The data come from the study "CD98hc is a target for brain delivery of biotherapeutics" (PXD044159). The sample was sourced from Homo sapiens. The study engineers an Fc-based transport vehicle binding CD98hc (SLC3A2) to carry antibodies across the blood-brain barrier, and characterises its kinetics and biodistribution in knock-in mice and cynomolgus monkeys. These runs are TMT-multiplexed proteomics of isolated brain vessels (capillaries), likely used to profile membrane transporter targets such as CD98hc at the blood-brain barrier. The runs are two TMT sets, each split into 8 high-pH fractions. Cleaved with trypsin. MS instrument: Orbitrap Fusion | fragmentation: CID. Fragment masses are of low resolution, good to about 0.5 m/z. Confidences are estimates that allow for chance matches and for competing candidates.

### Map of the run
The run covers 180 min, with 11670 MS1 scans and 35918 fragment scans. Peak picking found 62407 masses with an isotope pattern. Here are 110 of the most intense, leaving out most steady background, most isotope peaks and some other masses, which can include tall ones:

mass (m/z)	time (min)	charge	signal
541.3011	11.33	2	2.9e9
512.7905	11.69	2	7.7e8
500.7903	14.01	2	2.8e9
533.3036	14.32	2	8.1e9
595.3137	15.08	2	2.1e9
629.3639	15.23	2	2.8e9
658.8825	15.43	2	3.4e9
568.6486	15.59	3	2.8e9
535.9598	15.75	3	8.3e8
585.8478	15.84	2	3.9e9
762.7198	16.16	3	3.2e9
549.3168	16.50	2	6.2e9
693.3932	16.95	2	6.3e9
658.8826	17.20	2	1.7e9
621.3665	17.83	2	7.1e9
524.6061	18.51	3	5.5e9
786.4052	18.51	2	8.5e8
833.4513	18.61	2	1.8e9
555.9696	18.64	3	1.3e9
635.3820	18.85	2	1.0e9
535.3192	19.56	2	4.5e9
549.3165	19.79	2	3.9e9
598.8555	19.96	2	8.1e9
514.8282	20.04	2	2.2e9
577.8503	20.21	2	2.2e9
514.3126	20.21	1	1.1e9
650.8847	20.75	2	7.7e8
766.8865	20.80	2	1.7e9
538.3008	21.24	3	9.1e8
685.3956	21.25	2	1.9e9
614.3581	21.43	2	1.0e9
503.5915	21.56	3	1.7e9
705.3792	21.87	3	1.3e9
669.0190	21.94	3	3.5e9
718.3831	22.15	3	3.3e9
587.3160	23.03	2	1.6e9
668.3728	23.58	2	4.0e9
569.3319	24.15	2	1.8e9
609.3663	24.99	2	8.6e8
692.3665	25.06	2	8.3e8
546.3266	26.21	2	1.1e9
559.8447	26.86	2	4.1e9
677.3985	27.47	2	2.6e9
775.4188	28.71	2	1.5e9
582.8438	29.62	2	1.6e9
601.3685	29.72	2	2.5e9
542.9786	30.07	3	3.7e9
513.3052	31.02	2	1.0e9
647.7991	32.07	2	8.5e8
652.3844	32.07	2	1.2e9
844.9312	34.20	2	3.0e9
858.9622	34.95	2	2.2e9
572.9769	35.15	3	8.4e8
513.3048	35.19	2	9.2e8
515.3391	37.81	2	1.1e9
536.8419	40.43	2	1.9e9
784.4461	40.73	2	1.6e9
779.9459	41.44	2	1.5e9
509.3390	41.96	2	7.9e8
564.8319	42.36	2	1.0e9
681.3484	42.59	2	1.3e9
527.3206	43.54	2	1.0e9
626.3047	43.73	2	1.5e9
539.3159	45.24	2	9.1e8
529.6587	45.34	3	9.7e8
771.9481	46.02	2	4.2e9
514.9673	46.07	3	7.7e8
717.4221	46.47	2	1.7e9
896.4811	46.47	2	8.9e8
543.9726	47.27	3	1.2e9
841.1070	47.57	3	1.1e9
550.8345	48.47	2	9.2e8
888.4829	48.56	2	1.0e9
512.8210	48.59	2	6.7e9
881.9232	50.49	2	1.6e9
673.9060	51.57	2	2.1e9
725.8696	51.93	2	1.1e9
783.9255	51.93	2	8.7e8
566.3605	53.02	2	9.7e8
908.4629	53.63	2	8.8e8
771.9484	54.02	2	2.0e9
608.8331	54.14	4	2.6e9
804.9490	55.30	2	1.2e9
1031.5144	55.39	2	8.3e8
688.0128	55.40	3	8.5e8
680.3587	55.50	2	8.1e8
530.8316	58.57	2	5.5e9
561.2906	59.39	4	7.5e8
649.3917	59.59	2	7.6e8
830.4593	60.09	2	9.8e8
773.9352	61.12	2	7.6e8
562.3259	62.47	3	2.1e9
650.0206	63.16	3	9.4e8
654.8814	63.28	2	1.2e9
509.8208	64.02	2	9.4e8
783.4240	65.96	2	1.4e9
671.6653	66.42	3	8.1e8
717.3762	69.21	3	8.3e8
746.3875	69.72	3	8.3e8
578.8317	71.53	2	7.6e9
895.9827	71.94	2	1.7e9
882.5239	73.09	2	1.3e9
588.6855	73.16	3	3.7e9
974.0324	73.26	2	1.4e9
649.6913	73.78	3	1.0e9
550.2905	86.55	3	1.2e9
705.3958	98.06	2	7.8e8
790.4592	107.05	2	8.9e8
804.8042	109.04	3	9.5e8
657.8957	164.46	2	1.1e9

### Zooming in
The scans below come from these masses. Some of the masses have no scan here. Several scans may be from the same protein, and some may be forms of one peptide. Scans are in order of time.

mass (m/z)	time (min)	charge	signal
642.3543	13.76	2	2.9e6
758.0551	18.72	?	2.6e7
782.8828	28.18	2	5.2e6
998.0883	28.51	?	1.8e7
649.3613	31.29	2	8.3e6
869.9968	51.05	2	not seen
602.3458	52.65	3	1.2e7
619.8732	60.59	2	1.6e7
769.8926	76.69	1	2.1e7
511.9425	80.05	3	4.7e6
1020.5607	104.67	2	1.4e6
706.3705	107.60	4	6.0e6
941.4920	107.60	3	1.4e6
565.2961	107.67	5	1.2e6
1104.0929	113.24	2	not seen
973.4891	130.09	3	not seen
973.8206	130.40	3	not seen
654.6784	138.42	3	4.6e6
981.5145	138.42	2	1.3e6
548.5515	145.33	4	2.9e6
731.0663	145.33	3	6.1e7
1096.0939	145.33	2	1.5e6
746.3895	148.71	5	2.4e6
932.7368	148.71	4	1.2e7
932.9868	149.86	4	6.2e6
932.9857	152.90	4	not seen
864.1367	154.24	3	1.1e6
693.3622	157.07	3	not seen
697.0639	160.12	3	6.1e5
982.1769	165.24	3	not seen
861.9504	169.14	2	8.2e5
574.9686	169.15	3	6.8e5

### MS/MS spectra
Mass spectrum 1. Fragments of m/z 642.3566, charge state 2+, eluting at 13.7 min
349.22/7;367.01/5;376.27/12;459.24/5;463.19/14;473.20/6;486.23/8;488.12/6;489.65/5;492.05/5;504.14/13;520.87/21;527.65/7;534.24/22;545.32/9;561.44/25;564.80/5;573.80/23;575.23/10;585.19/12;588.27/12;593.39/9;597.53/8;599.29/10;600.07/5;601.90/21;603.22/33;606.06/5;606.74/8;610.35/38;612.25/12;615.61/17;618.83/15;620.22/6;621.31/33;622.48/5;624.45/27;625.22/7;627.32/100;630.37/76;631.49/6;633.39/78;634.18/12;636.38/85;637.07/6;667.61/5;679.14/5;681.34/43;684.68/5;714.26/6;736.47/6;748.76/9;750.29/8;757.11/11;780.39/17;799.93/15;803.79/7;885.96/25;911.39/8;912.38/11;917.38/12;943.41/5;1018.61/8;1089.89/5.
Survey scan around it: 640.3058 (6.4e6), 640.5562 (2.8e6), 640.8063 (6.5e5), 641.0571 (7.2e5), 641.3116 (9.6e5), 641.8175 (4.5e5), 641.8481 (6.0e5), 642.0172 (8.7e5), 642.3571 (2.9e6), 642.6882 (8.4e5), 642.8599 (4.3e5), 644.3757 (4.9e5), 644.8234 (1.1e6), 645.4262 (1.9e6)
Best hit: HGATHVFASK(+229.16)
Match probability: 99%
Fragment annotation:
349.22 b4-H2O
367.01 b4
376.27 y1
459.24 y6^2
463.19 y2
486.23 b5-H2O
504.14 b5
534.24 y3
545.32 y8^2
573.80 y9^2
575.23 a6
585.19 b6-H2O
603.22 b6
633.39 precursor-H2O^2
681.34 y4
750.29 b7
780.39 y5
917.38 y6
1018.61 y7

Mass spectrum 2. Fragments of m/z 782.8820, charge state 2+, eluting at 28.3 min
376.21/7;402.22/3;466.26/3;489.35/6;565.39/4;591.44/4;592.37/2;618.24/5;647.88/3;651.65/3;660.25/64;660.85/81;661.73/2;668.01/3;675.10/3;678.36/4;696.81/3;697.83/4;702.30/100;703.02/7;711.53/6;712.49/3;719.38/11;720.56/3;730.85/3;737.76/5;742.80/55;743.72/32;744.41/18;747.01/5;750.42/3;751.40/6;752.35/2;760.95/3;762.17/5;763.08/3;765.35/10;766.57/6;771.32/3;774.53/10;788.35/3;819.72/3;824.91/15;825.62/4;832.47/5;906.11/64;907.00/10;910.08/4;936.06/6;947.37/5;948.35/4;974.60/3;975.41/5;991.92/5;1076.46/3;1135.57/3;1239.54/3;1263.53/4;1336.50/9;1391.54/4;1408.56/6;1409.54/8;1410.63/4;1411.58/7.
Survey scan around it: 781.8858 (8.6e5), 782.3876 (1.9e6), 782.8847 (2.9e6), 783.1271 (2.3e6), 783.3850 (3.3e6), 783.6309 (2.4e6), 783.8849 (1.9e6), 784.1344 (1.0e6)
Best hit: no confident match

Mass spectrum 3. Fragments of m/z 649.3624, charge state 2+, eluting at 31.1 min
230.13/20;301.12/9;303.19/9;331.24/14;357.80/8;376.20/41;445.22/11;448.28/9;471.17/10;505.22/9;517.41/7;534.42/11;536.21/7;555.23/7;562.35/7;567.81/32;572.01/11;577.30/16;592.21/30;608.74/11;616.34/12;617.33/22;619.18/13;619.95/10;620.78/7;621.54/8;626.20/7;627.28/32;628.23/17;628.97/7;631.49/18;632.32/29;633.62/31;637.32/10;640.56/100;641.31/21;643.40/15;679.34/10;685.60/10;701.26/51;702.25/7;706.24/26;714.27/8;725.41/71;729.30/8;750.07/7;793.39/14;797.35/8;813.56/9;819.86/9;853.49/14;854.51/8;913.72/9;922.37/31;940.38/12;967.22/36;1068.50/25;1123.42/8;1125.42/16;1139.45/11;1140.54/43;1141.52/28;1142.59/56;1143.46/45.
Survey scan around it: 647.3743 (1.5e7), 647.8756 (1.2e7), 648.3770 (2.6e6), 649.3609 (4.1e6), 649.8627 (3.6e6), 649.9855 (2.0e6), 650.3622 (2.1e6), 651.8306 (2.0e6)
Best hit: (+229.16)-TNFSNEK(+229.16)
Match probability: 85%
Next best: none of these [15%]
Fragment annotation:
303.19 a1
331.24 b1
376.20 y1
445.22 b2
505.22 y2
592.21 b3
619.18 y3
640.56 precursor-H2O^2
679.34 b4
706.24 y4
793.39 b5
853.49 y5
854.51 y5 iso1
922.37 b6
967.22 y6

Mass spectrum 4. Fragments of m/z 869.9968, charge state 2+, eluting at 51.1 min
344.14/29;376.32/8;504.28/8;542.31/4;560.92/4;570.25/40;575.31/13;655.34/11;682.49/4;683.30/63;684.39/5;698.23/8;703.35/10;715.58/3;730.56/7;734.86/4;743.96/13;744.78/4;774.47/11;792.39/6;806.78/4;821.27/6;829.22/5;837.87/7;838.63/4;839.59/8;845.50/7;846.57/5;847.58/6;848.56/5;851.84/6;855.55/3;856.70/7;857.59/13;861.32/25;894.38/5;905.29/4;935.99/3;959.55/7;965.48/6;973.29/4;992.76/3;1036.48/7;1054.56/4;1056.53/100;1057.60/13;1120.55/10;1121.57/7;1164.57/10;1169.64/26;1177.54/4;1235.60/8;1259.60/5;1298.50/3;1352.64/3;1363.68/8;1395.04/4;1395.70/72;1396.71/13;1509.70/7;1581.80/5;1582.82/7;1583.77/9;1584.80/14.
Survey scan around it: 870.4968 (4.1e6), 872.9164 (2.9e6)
Best hit: (+229.16)-NPELPNAAQAQK(+229.16)
Match probability: 99%
Fragment annotation:
344.14 b1
376.32 y1
504.28 y2
542.31 a3
570.25 b3
575.31 y3
655.34 a4
683.30 b4
684.39 b4 iso1
698.23 y11^2
703.35 y4
774.47 y5
845.50 y6
846.57 y6 iso1
894.38 b6
959.55 y7
965.48 b7
1036.48 b8
1056.53 y8
1057.60 y8 iso1
1164.57 b9
1169.64 y9
1235.60 b10
1363.68 b11
1395.70 y11
1396.71 y11 iso1

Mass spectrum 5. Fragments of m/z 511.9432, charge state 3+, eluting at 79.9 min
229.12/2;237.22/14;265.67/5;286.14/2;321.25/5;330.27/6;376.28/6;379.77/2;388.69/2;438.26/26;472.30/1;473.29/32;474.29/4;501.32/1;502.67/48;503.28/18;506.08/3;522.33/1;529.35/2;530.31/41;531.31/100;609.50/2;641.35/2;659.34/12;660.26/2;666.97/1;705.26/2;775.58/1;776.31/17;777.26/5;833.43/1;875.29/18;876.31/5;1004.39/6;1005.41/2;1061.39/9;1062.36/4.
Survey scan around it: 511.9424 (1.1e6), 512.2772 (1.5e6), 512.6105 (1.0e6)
Best hit: (+229.16)-QDWTNSTIALR
Match probability: 45%
Next best: none of these [55%]
Fragment annotation:
438.26 y8^2
473.29 b2
474.29 b2 iso1
506.08 precursor-H2O^3
531.31 y9^2
641.35 b3-H2O
659.34 b3
875.29 y8
876.31 y8 iso1
1061.39 y9

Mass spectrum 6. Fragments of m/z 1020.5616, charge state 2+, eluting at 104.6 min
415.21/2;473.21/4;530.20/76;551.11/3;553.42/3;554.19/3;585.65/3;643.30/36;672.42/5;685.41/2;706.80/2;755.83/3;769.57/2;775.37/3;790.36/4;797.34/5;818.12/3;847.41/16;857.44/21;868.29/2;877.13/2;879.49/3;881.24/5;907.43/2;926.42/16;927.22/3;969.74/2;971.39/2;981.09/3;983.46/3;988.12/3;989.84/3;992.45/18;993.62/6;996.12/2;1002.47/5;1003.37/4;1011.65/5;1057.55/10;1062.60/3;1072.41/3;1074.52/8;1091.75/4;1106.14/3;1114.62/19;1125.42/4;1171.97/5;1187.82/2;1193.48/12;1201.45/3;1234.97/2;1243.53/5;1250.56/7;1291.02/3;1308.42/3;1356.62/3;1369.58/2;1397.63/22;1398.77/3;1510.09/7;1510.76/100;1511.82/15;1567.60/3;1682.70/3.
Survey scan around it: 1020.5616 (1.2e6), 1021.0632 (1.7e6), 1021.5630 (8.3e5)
Best hit: (+229.16)-QGDPGIEGPIGFP(+15.99)GPK(+229.16)
Match probability: 35%
Next best: none of these [65%]
Fragment annotation:
415.21 b2
473.21 y2
530.20 b3 or y3
643.30 y4
790.36 y5
797.34 b6
847.41 y6
926.42 b7
983.46 b8
1011.65 precursor-H2O^2
1057.55 y8
1062.60 b9-H2O
1114.62 y9
1193.48 b10
1243.53 y10
1250.56 b11
1356.62 y11
1397.63 b12
1398.77 b12 iso1
1510.76 y13
1511.82 y13 iso1
1567.60 b14

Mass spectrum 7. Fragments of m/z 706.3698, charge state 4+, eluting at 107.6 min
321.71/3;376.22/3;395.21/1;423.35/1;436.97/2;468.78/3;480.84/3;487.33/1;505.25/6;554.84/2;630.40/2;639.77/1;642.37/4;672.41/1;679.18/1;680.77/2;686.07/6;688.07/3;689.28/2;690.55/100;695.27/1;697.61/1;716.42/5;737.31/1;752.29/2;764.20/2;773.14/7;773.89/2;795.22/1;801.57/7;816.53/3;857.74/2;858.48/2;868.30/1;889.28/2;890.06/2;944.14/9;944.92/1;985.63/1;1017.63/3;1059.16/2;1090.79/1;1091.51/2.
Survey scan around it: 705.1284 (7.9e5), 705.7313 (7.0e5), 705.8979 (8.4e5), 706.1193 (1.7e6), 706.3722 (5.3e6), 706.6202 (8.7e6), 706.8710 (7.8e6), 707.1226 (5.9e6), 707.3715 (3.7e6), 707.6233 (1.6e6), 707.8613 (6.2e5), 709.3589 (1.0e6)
Best hit: (+229.16)-ALC(+57.02)DRDVTVTAIGIGDM(+15.99)FHEK(+229.16)
Match probability: 99%
Fragment annotation:
321.71 y3^2
376.22 y1
468.78 y5^2
480.84 b6^2
505.25 y2
642.37 y3
716.42 b11^2
801.57 b13^2
816.53 b20^3
944.14 b16^2
1017.63 b17^2

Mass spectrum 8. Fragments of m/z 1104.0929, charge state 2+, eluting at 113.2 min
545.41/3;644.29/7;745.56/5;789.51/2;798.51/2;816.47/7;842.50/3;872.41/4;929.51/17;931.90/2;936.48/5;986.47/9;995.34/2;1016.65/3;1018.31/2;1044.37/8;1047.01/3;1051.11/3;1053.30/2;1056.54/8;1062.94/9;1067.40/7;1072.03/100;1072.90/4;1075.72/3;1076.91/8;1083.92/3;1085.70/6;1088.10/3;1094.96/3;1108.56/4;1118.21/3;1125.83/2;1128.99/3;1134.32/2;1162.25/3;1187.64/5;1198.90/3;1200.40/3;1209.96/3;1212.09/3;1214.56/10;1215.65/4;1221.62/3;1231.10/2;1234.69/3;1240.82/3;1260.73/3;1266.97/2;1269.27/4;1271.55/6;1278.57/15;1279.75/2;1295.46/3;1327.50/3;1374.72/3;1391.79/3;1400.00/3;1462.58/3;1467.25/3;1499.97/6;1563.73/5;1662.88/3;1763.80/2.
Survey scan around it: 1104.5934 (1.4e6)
Best hit: (+229.16)-DVTVTAIGIGDM(+15.99)FHEK(+229.16)
Match probability: 99%
Fragment annotation:
545.41 b3
644.29 b4
789.51 y4
798.51 b6-H2O
816.47 b6
929.51 b7
936.48 y5
986.47 b8
1108.56 y7
1221.62 y8
1271.55 b11
1278.57 y9
1279.75 y9 iso1
1374.72 y10-NH3
1391.79 y10
1563.73 y12
1662.88 y13
1763.80 y14

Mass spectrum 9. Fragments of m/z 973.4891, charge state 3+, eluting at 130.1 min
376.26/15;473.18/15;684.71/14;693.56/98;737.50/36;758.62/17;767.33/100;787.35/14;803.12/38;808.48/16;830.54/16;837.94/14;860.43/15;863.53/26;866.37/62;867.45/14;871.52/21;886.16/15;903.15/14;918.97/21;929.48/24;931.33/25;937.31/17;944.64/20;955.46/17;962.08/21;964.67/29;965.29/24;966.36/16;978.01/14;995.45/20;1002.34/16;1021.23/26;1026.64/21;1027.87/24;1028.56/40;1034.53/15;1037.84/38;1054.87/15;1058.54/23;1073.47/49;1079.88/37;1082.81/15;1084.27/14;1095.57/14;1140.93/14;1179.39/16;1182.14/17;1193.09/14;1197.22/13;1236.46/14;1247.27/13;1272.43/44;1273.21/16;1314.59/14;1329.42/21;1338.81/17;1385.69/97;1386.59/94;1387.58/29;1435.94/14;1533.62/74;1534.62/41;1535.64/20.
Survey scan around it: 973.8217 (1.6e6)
Best hit: (+229.16)-C(+57.02)PVMLVVGDNAPAEDGVVEC(+57.02)NSK(+229.16)
Match probability: 90%
Fragment annotation:
376.26 y1
693.56 b11^2
737.50 y4
767.33 y12^2
803.12 y13^2
830.54 b5
866.37 y5
867.45 y5 iso1
918.97 b16-H2O^2
929.48 b6
995.45 y17^2
1028.56 b7
1236.46 y9
1272.43 b22^2
1314.59 b10
1385.69 b11
1386.59 b11 iso1
1533.62 y12
1534.62 y12 iso1

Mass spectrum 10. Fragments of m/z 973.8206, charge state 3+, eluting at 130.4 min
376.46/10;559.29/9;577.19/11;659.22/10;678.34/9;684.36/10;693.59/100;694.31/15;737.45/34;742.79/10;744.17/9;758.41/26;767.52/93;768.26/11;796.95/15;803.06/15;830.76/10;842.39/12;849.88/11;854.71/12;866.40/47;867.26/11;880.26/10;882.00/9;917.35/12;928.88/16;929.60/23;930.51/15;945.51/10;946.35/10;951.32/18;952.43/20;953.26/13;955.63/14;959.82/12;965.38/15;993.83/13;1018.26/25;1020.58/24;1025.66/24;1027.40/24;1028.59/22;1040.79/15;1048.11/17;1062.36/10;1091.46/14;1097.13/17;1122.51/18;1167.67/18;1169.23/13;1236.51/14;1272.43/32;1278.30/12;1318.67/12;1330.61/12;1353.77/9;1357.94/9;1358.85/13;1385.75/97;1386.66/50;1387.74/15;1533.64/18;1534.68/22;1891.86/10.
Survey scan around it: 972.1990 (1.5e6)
Best hit: (+229.16)-C(+57.02)PVMLVVGDNAPAEDGVVEC(+57.02)NSK(+229.16) via the M+1 peak
Match probability: 65%
Next best: (+229.16)-C(+57.02)PVMLVVGDN(+0.98)APAEDGVVEC(+57.02)NSK(+229.16) [25%]; none of these [10%]
The 1 Da shift has two readings: isotope or deamidation.
Fragment annotation, taking the likeliest candidate:
376.46 y1
559.29 y3-H2O
577.19 y3
684.36 b11-H2O^2
693.59 b11^2
737.45 y4
758.41 y12-H2O^2
767.52 y12^2
803.06 y13^2
842.39 b14^2
866.40 y5
867.26 y5 iso1
917.35 y15^2
929.60 b6
930.51 b6 iso1
946.35 y16^2
965.38 y6
1018.26 b18-H2O^2
1027.40 b18^2
1091.46 b19^2
1236.51 y9
1272.43 b22^2
1385.75 b11
1386.66 b11 iso1
1533.64 y12

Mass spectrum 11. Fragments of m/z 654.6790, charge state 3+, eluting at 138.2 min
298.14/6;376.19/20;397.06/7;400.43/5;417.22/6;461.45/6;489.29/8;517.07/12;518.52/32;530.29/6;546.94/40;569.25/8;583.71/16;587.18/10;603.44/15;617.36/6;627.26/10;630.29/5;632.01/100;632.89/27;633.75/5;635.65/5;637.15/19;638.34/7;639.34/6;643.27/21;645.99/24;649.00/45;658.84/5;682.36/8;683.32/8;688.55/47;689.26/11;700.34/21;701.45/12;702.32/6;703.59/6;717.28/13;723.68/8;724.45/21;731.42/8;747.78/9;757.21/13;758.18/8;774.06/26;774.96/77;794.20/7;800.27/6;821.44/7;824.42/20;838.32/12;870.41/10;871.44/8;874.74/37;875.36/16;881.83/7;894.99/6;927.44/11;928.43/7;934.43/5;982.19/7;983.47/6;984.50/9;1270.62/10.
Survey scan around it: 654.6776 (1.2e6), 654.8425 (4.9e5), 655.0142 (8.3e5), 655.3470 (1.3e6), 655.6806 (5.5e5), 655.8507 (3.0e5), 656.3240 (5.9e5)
Best hit: DVTVTAIGIGDMFHEK(+229.16)
Match probability: 99%
Fragment annotation:
298.14 b3-H2O
376.19 y1
518.52 y6^2
546.94 y7^2
569.25 b6-H2O
587.18 b6 or b12^2
603.44 y8^2
632.01 y9^2
649.00 precursor-H2O^3
682.36 b7-H2O
688.55 y10^2
700.34 b7
701.45 b7 iso1
723.68 y11^2
757.21 b8
758.18 b8 iso1
824.42 y13^2
870.41 b9
874.74 y14^2
927.44 b10
928.43 b10 iso1

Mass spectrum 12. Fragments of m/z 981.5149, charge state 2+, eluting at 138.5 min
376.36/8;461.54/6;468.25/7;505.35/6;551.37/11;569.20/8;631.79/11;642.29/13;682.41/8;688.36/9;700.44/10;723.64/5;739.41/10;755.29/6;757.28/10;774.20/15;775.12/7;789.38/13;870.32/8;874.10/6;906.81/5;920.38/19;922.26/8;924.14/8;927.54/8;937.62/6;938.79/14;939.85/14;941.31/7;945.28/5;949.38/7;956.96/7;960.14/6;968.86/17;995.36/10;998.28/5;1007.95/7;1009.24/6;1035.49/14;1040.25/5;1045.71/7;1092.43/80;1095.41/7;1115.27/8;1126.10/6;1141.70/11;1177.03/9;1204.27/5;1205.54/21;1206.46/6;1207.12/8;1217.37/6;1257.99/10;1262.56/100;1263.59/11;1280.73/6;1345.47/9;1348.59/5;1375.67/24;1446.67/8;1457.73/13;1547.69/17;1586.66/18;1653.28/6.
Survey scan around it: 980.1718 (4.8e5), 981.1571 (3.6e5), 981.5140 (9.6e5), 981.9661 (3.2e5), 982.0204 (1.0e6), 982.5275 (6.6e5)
Same neutral mass as scan 11, in a different charge state and at about the same time. The peaks in common include scan 11's b7, b8, b9, b10, y1, y9^2 and y10^2.
Best hit: DVTVTAIGIGDMFHEK(+229.16)
Match probability: 99%
Fragment annotation:
376.36 y1
505.35 y2
569.20 b6-H2O
631.79 y9^2
642.29 y3
682.41 b7-H2O
688.36 y10^2
700.44 b7
739.41 b8-H2O
757.28 b8
774.20 y12^2
789.38 y4
870.32 b9
920.38 y5
924.14 y15^2
927.54 b10
1035.49 y6
1092.43 y7
1205.54 y8
1206.46 y8 iso1
1262.56 y9
1263.59 y9 iso1
1375.67 y10
1446.67 y11
1457.73 b14
1547.69 y12
1586.66 b15

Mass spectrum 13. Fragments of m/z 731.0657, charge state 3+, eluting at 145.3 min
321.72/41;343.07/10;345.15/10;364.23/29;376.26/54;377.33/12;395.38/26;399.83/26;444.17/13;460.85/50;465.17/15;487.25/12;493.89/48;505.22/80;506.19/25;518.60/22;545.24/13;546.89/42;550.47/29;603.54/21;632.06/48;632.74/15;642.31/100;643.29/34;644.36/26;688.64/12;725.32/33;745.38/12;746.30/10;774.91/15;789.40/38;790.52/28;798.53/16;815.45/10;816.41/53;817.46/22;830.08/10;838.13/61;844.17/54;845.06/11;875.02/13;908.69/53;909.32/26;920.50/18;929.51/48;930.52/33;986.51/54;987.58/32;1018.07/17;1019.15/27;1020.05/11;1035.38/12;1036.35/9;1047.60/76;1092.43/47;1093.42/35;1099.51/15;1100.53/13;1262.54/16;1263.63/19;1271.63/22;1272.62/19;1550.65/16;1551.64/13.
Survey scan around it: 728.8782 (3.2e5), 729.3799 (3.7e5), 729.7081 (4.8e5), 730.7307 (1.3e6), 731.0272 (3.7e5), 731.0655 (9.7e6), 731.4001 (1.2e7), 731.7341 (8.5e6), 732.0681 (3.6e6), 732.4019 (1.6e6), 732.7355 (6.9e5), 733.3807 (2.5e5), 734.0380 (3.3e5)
Compared with scan 12, this peptide measures about 229.16 Da heavier. The peaks in common include that scan's y3, y4, y5, y6, y7, y9, y9^2 and y10^2. Shifted by that mass: that scan's b7 to 929.51, b8 to 986.51, b9 to 1099.51.
Best hit: (+229.16)-DVTVTAIGIGDMFHEK(+229.16)
Match probability: 99%
Fragment annotation:
321.72 y3^2
345.15 b1
376.26 y1
377.33 y1 iso1
395.38 y4^2
444.17 b2
460.85 y5^2
487.25 y2-H2O
493.89 b8^2
505.22 y2
506.19 y2 iso1
545.24 b3
546.89 y7^2
550.47 b9^2
603.54 y8^2
632.06 y9^2
642.31 y3
643.29 y3 iso1
688.64 y10^2
725.32 precursor-H2O^3
745.38 b5
789.40 y4
816.41 b6
817.46 b6 iso1
844.17 b14^2
908.69 b15^2
920.50 y5
929.51 b7
930.52 b7 iso1
986.51 b8
987.58 b8 iso1
1035.38 y6
1036.35 y6 iso1
1092.43 y7
1093.42 y7 iso1
1099.51 b9
1100.53 b9 iso1
1262.54 y9
1271.63 b11
1272.62 b11 iso1

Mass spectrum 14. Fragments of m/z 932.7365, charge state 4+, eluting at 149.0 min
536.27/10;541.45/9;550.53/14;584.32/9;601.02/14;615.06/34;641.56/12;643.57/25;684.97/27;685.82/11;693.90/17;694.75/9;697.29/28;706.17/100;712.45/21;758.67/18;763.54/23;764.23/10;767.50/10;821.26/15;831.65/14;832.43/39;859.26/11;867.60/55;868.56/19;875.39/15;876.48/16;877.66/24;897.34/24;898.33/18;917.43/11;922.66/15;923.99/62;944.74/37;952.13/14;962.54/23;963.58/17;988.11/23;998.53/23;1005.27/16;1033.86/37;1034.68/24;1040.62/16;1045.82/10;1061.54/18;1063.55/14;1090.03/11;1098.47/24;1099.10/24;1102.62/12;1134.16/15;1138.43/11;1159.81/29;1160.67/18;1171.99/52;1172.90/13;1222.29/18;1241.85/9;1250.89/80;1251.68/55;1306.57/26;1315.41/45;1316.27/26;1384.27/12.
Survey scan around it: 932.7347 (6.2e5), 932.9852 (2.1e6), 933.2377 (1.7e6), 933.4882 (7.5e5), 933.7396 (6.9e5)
Best hit: (+229.16)-VGVVQYSHEGTFEAIQLDDERIDSLSSFK(+229.16)
Match probability: 99%
Fragment annotation:
584.32 b4
615.06 b9^2
693.90 b11^2
697.29 y4
706.17 y10^2
712.45 b5
763.54 y11^2
767.50 b12^2
867.60 b14^2
875.39 b6
897.34 y6
898.33 y6 iso1
923.99 b15^2
944.74 b23^3
962.54 b7
963.58 b7 iso1
988.11 b16^2
1033.86 y16^2
1098.47 y17^2
1159.81 b19^2
1171.99 y18^2
1222.29 y19^2
1250.89 y20^2
1315.41 y21^2

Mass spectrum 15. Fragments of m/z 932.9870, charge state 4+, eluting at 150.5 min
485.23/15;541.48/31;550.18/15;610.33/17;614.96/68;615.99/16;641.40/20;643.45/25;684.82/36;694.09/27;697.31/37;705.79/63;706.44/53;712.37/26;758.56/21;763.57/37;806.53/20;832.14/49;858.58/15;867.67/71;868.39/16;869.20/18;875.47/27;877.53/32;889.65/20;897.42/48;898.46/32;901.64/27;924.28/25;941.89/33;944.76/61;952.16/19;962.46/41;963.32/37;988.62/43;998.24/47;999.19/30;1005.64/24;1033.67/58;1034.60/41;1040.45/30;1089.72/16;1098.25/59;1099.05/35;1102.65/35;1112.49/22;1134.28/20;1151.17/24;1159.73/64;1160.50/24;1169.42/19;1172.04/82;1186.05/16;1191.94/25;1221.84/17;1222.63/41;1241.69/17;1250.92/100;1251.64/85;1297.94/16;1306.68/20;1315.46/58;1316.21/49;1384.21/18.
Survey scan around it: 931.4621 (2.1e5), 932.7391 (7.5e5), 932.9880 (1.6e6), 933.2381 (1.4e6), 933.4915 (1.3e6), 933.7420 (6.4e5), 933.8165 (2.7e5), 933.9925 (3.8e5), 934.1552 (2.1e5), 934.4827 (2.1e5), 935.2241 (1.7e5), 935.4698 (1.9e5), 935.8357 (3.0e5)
Best hit: (+229.16)-VGVVQYSHEGTFEAIQLDDERIDSLSSFK(+229.16) via the M+1 peak
Match probability: 70%
Next best: (+229.16)-VGVVQYSHEGTFEAIQ(+0.98)LDDERIDSLSSFK(+229.16) [20%]
The 1 Da shift has two readings: isotope or deamidation.
Fragment annotation, taking the likeliest candidate:
485.23 b3
550.18 b8^2
610.33 y3
614.96 b9^2
641.40 y9^2
643.45 b10^2
694.09 b11^2
697.31 y4
712.37 b5
763.57 y11^2
832.14 b13^2
858.58 b14-H2O^2 or b6-NH3
867.67 b14^2
875.47 b6
877.53 y13^2 or y21^3
897.42 y6
898.46 y6 iso1
924.28 b15^2
941.89 y14^2
962.46 b7
998.24 y15^2
1033.67 y16^2
1040.45 b26^3
1098.25 y17^2
1159.73 b19^2
1172.04 y18^2
1222.63 y19^2
1241.69 y20-H2O^2
1250.92 y20^2
1315.46 y21^2

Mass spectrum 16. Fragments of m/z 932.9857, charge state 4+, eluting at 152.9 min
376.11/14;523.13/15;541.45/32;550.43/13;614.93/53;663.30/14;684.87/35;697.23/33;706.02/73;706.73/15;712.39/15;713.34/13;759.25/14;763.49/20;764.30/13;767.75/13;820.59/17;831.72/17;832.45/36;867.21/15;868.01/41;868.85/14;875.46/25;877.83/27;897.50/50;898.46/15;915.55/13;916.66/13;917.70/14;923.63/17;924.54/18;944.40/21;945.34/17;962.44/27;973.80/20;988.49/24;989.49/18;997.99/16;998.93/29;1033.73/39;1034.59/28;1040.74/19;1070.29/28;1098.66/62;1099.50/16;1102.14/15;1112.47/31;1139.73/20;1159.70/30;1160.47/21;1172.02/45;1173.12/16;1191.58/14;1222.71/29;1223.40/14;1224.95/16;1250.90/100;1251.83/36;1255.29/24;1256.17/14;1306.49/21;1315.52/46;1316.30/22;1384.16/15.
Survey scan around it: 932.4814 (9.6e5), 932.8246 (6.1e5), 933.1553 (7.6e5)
Best hit: (+229.16)-VGVVQYSHEGTFEAIQLDDERIDSLSSFK(+229.16) via the M+1 peak
Match probability: 55%
Next best: none of these [45%]
Fragment annotation:
376.11 y1
523.13 y2
550.43 b8^2
614.93 b9^2
697.23 y4
706.02 y10^2
712.39 b5
763.49 y11^2
875.46 b6
897.50 y6
898.46 y6 iso1
944.40 b7-H2O or b23^3
962.44 b7
997.99 y15^2
1033.73 y16^2
1102.14 b18^2
1159.70 b19^2
1172.02 y18^2
1250.90 y20^2
1315.52 y21^2
1384.16 y22^2

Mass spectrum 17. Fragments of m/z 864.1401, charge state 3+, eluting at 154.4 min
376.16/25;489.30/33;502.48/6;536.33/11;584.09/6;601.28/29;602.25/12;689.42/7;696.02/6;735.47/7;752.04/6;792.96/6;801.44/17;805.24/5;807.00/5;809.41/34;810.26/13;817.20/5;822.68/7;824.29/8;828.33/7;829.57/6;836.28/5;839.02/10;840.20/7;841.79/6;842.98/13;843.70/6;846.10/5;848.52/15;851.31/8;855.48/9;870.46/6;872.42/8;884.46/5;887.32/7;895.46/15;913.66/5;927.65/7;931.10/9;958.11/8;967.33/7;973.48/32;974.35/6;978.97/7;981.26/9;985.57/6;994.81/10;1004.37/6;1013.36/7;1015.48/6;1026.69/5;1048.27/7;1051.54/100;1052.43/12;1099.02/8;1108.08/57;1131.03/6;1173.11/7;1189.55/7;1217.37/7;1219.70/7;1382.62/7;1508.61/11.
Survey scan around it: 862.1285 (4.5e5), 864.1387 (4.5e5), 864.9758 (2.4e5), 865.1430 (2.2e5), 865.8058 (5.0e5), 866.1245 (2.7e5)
Best hit: (+229.16)-NGSLPDC(+57.02)PPPEDPAIAQLLK(+229.16)
Match probability: 90%
Fragment annotation:
376.16 y1
489.30 y2
601.28 b4
602.25 b4 iso1
801.44 y5
809.41 y13^2
839.02 b14^2
895.46 b15^2
931.10 b16^2
973.48 b7
974.35 b7 iso1
985.57 y7
994.81 b17^2
1051.54 b18^2
1099.02 b19-H2O^2
1108.08 b19^2
1508.61 b12

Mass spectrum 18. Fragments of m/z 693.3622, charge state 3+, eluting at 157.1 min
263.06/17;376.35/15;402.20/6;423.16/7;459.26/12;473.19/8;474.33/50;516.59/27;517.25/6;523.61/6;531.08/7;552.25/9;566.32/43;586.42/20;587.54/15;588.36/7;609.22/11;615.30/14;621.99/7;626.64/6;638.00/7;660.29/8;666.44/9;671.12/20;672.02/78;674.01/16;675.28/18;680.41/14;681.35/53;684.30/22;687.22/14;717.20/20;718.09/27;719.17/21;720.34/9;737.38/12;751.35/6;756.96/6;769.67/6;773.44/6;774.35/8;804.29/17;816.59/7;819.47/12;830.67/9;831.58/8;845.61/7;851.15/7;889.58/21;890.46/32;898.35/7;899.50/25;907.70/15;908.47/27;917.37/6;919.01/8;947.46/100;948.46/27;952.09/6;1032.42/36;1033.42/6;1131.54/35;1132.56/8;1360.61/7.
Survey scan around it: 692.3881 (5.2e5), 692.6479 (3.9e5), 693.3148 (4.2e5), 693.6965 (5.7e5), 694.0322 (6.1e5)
Best hit: (+229.16)-MENAELDVPIQSVFTR
Match probability: 99%
Fragment annotation:
423.16 y3
459.26 b6^2
474.33 y8^2
523.61 y9^2
566.32 b8^2
609.22 y5
615.30 b9^2
638.00 y11^2
671.12 b10^2
675.28 b4
737.38 y6
804.29 b5
819.47 b13-H2O^2
917.37 b6
947.46 y8
948.46 y8 iso1
1032.42 b7
1033.42 b7 iso1
1131.54 b8
1132.56 b8 iso1

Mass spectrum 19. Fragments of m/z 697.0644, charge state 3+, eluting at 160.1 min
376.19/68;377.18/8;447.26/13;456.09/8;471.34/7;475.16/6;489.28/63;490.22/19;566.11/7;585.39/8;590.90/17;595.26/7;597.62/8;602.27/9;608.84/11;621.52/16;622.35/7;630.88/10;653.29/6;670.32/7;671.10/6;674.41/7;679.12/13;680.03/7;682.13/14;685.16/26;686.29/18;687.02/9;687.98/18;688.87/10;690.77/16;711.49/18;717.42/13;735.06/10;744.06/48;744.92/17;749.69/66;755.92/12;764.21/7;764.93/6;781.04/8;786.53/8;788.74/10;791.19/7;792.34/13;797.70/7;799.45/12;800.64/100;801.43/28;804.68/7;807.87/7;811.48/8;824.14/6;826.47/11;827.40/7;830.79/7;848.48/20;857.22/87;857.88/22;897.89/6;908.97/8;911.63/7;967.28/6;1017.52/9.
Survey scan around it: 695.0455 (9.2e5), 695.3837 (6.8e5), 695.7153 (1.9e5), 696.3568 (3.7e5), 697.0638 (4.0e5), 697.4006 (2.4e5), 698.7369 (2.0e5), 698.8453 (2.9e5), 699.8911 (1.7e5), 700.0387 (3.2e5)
Best hit: (+229.16)-ILELQQNGDMDILK(+229.16) via the M+1 peak
Match probability: 90%
Next best: (+229.16)-ILELQQN(+0.98)GDMDILK(+229.16) [10%]
The 1 Da shift has two readings: isotope or deamidation.
Fragment annotation, taking the likeliest candidate:
376.19 y1
377.18 y1 iso1
471.34 y2-H2O
489.28 y2
490.22 y2 iso1
602.27 y3
690.77 precursor-H2O^3
717.42 y4
735.06 b11-H2O^2
744.06 b11^2
800.64 b12^2
826.47 b5
827.40 b5 iso1
848.48 y5
857.22 b13^2

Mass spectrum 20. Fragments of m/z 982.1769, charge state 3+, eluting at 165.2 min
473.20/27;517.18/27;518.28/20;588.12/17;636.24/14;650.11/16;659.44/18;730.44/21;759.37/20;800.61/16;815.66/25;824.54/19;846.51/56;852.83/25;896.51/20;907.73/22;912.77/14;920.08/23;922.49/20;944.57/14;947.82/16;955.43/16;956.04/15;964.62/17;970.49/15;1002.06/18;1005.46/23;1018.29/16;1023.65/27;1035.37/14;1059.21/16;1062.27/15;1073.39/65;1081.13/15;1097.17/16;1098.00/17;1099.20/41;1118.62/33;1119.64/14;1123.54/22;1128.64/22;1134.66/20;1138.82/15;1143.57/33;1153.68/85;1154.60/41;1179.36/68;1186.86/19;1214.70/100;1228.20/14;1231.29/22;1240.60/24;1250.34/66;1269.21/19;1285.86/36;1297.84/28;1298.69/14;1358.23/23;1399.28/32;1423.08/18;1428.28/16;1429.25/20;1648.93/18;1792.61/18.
Best hit: (+229.16)-VLNTSSLESATDEAGSPLAAAAAAAAAER
Match probability: 90%
Fragment annotation:
517.18 y5
588.12 y6
659.44 y7
730.44 y8
824.54 b14^2
852.83 b15^2
896.51 b16^2
944.57 b7
1073.39 b8
1099.20 b21-H2O^2
1134.66 b22-H2O^2
1143.57 b22^2
1153.68 y13
1154.60 y13 iso1
1179.36 b23^2
1214.70 b24^2
1240.60 y14
1250.34 b25^2
1285.86 b26^2

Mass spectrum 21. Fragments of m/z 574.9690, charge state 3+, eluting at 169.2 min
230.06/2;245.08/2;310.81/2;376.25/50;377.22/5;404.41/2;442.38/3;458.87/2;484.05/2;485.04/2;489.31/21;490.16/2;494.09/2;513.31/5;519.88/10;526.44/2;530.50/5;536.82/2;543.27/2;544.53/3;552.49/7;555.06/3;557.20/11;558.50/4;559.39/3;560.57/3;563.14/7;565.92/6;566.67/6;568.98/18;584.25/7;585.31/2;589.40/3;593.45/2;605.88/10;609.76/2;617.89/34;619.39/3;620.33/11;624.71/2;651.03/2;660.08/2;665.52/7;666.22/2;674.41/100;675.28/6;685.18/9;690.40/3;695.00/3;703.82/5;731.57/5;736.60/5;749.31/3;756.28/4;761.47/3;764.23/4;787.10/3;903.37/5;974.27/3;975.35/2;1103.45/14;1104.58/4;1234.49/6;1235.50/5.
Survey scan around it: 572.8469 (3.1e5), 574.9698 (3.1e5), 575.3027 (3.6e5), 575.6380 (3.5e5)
Best hit: SNDPVATAFAEMLK(+229.16)
Match probability: 99%
Fragment annotation:
376.25 y1
377.22 y1 iso1
489.31 y2
490.16 y2 iso1
513.31 b5
519.88 y7^2
568.98 precursor-H2O^3
584.25 b6
585.31 b6 iso1
605.88 y9^2
617.89 b12^2
620.33 y3
674.41 b13^2
685.18 b7
703.82 y11^2
749.31 y4
756.28 b8
761.47 y12^2
903.37 b9
1103.45 b11
1104.58 b11 iso1
1234.49 b12
1235.50 b12 iso1

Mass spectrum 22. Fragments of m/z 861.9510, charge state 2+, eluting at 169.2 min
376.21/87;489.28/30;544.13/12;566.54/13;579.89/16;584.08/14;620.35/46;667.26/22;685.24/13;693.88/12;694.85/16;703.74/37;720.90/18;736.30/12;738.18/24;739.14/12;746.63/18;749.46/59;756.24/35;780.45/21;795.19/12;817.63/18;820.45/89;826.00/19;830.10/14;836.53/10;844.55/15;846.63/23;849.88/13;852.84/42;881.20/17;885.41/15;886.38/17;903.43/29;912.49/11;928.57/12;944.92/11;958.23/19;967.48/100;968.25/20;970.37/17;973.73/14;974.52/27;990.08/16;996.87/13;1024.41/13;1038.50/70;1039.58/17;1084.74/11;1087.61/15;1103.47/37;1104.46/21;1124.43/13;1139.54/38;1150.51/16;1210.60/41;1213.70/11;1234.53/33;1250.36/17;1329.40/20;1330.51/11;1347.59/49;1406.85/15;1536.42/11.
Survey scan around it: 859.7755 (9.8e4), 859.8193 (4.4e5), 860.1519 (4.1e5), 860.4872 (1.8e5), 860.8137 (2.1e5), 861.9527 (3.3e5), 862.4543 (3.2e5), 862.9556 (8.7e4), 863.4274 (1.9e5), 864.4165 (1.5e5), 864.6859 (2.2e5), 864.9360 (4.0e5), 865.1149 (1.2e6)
Same neutral mass as scan 21, at another charge and at about the same time. The peaks in common include scan 21's b9, b11, b12, y1, y2, y3, y4 and y11^2.
Best hit: SNDPVATAFAEMLK(+229.16)
Match probability: 99%
Fragment annotation:
376.21 y1
489.28 y2
584.08 b6
620.35 y3
667.26 b7-H2O
685.24 b7
703.74 y11^2
749.46 y4
756.24 b8
820.45 y5
852.84 precursor-H2O^2
885.41 b9-H2O
886.38 b9-NH3
903.43 b9
967.48 y6
974.52 b10
1038.50 y7
1039.58 y7 iso1
1103.47 b11
1104.46 b11 iso1
1139.54 y8
1210.60 y9
1234.53 b12
1347.59 b13
1406.85 y11

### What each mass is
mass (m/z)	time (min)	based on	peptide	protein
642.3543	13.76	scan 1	HGATHVFASK(+229.16)	SMARCA5 (or a close relative)
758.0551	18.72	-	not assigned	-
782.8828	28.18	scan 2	not assigned	-
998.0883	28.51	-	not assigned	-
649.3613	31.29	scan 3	(+229.16)-TNFSNEK(+229.16)	-
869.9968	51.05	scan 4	(+229.16)-NPELPNAAQAQK(+229.16)	SMARCA5
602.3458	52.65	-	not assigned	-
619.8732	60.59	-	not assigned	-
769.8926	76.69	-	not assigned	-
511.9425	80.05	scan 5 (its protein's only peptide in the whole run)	(+229.16)-QDWTNSTIALR (only a guess)	PTPRH, if the peptide is right (rests on one peptide)
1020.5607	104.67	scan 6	(+229.16)-QGDPGIEGPIGFP(+15.99)GPK(+229.16) (only a guess)	COL6A2, if the peptide is right
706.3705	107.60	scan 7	(+229.16)-ALC(+57.02)DRDVTVTAIGIGDM(+15.99)FHEK(+229.16)	COL6A2
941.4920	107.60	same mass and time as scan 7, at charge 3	(+229.16)-ALC(+57.02)DRDVTVTAIGIGDM(+15.99)FHEK(+229.16)	COL6A2
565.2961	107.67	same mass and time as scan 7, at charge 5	(+229.16)-ALC(+57.02)DRDVTVTAIGIGDM(+15.99)FHEK(+229.16)	COL6A2
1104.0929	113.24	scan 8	(+229.16)-DVTVTAIGIGDM(+15.99)FHEK(+229.16)	COL6A2
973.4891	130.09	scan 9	(+229.16)-C(+57.02)PVMLVVGDNAPAEDGVVEC(+57.02)NSK(+229.16)	NDRG4
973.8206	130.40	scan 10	(+229.16)-C(+57.02)PVMLVVGDNAPAEDGVVEC(+57.02)NSK(+229.16) via the M+1 peak (uncertain)	NDRG4
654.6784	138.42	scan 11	DVTVTAIGIGDMFHEK(+229.16)	COL6A2
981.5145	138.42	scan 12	DVTVTAIGIGDMFHEK(+229.16)	COL6A2
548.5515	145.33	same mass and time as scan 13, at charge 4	(+229.16)-DVTVTAIGIGDMFHEK(+229.16)	COL6A2
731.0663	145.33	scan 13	(+229.16)-DVTVTAIGIGDMFHEK(+229.16)	COL6A2
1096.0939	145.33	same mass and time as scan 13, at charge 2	(+229.16)-DVTVTAIGIGDMFHEK(+229.16)	COL6A2
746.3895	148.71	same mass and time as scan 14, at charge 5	(+229.16)-VGVVQYSHEGTFEAIQLDDERIDSLSSFK(+229.16)	COL6A2
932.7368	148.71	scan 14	(+229.16)-VGVVQYSHEGTFEAIQLDDERIDSLSSFK(+229.16)	COL6A2
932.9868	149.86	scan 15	(+229.16)-VGVVQYSHEGTFEAIQLDDERIDSLSSFK(+229.16) via the M+1 peak (uncertain)	COL6A2
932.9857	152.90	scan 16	(+229.16)-VGVVQYSHEGTFEAIQLDDERIDSLSSFK(+229.16) via the M+1 peak (uncertain)	COL6A2, if the peptide is right
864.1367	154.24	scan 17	(+229.16)-NGSLPDC(+57.02)PPPEDPAIAQLLK(+229.16)	PIK3R4
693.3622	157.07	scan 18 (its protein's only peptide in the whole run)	(+229.16)-MENAELDVPIQSVFTR	THBS1 (rests on one peptide)
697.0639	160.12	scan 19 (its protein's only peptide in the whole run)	(+229.16)-ILELQQNGDMDILK(+229.16) via the M+1 peak	GRID2 (rests on one peptide)
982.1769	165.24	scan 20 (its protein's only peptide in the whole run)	(+229.16)-VLNTSSLESATDEAGSPLAAAAAAAAAER	NBEAL2 (rests on one peptide)
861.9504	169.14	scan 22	SNDPVATAFAEMLK(+229.16)	TMOD3
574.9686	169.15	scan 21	SNDPVATAFAEMLK(+229.16)	TMOD3

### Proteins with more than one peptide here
- Scans 1 and 4: 2 peptides of SWI/SNF-related matrix-associated actin-dependent regulator of chromatin subfamily A member 5 (SMARCA5, O60264). These scans cover residues 656-665 and 803-814 of its 1052 residues. 1 of the peptides could also come from a close relative.
- Scans 7, 8, 11, 12, 13, 14 and 15: 3 peptides of Collagen alpha-2(VI) chain (COL6A2, P12110). These scans cover residues 660-688 and 746-766 of its 1019 residues. Scans 6 and 16 may belong here too.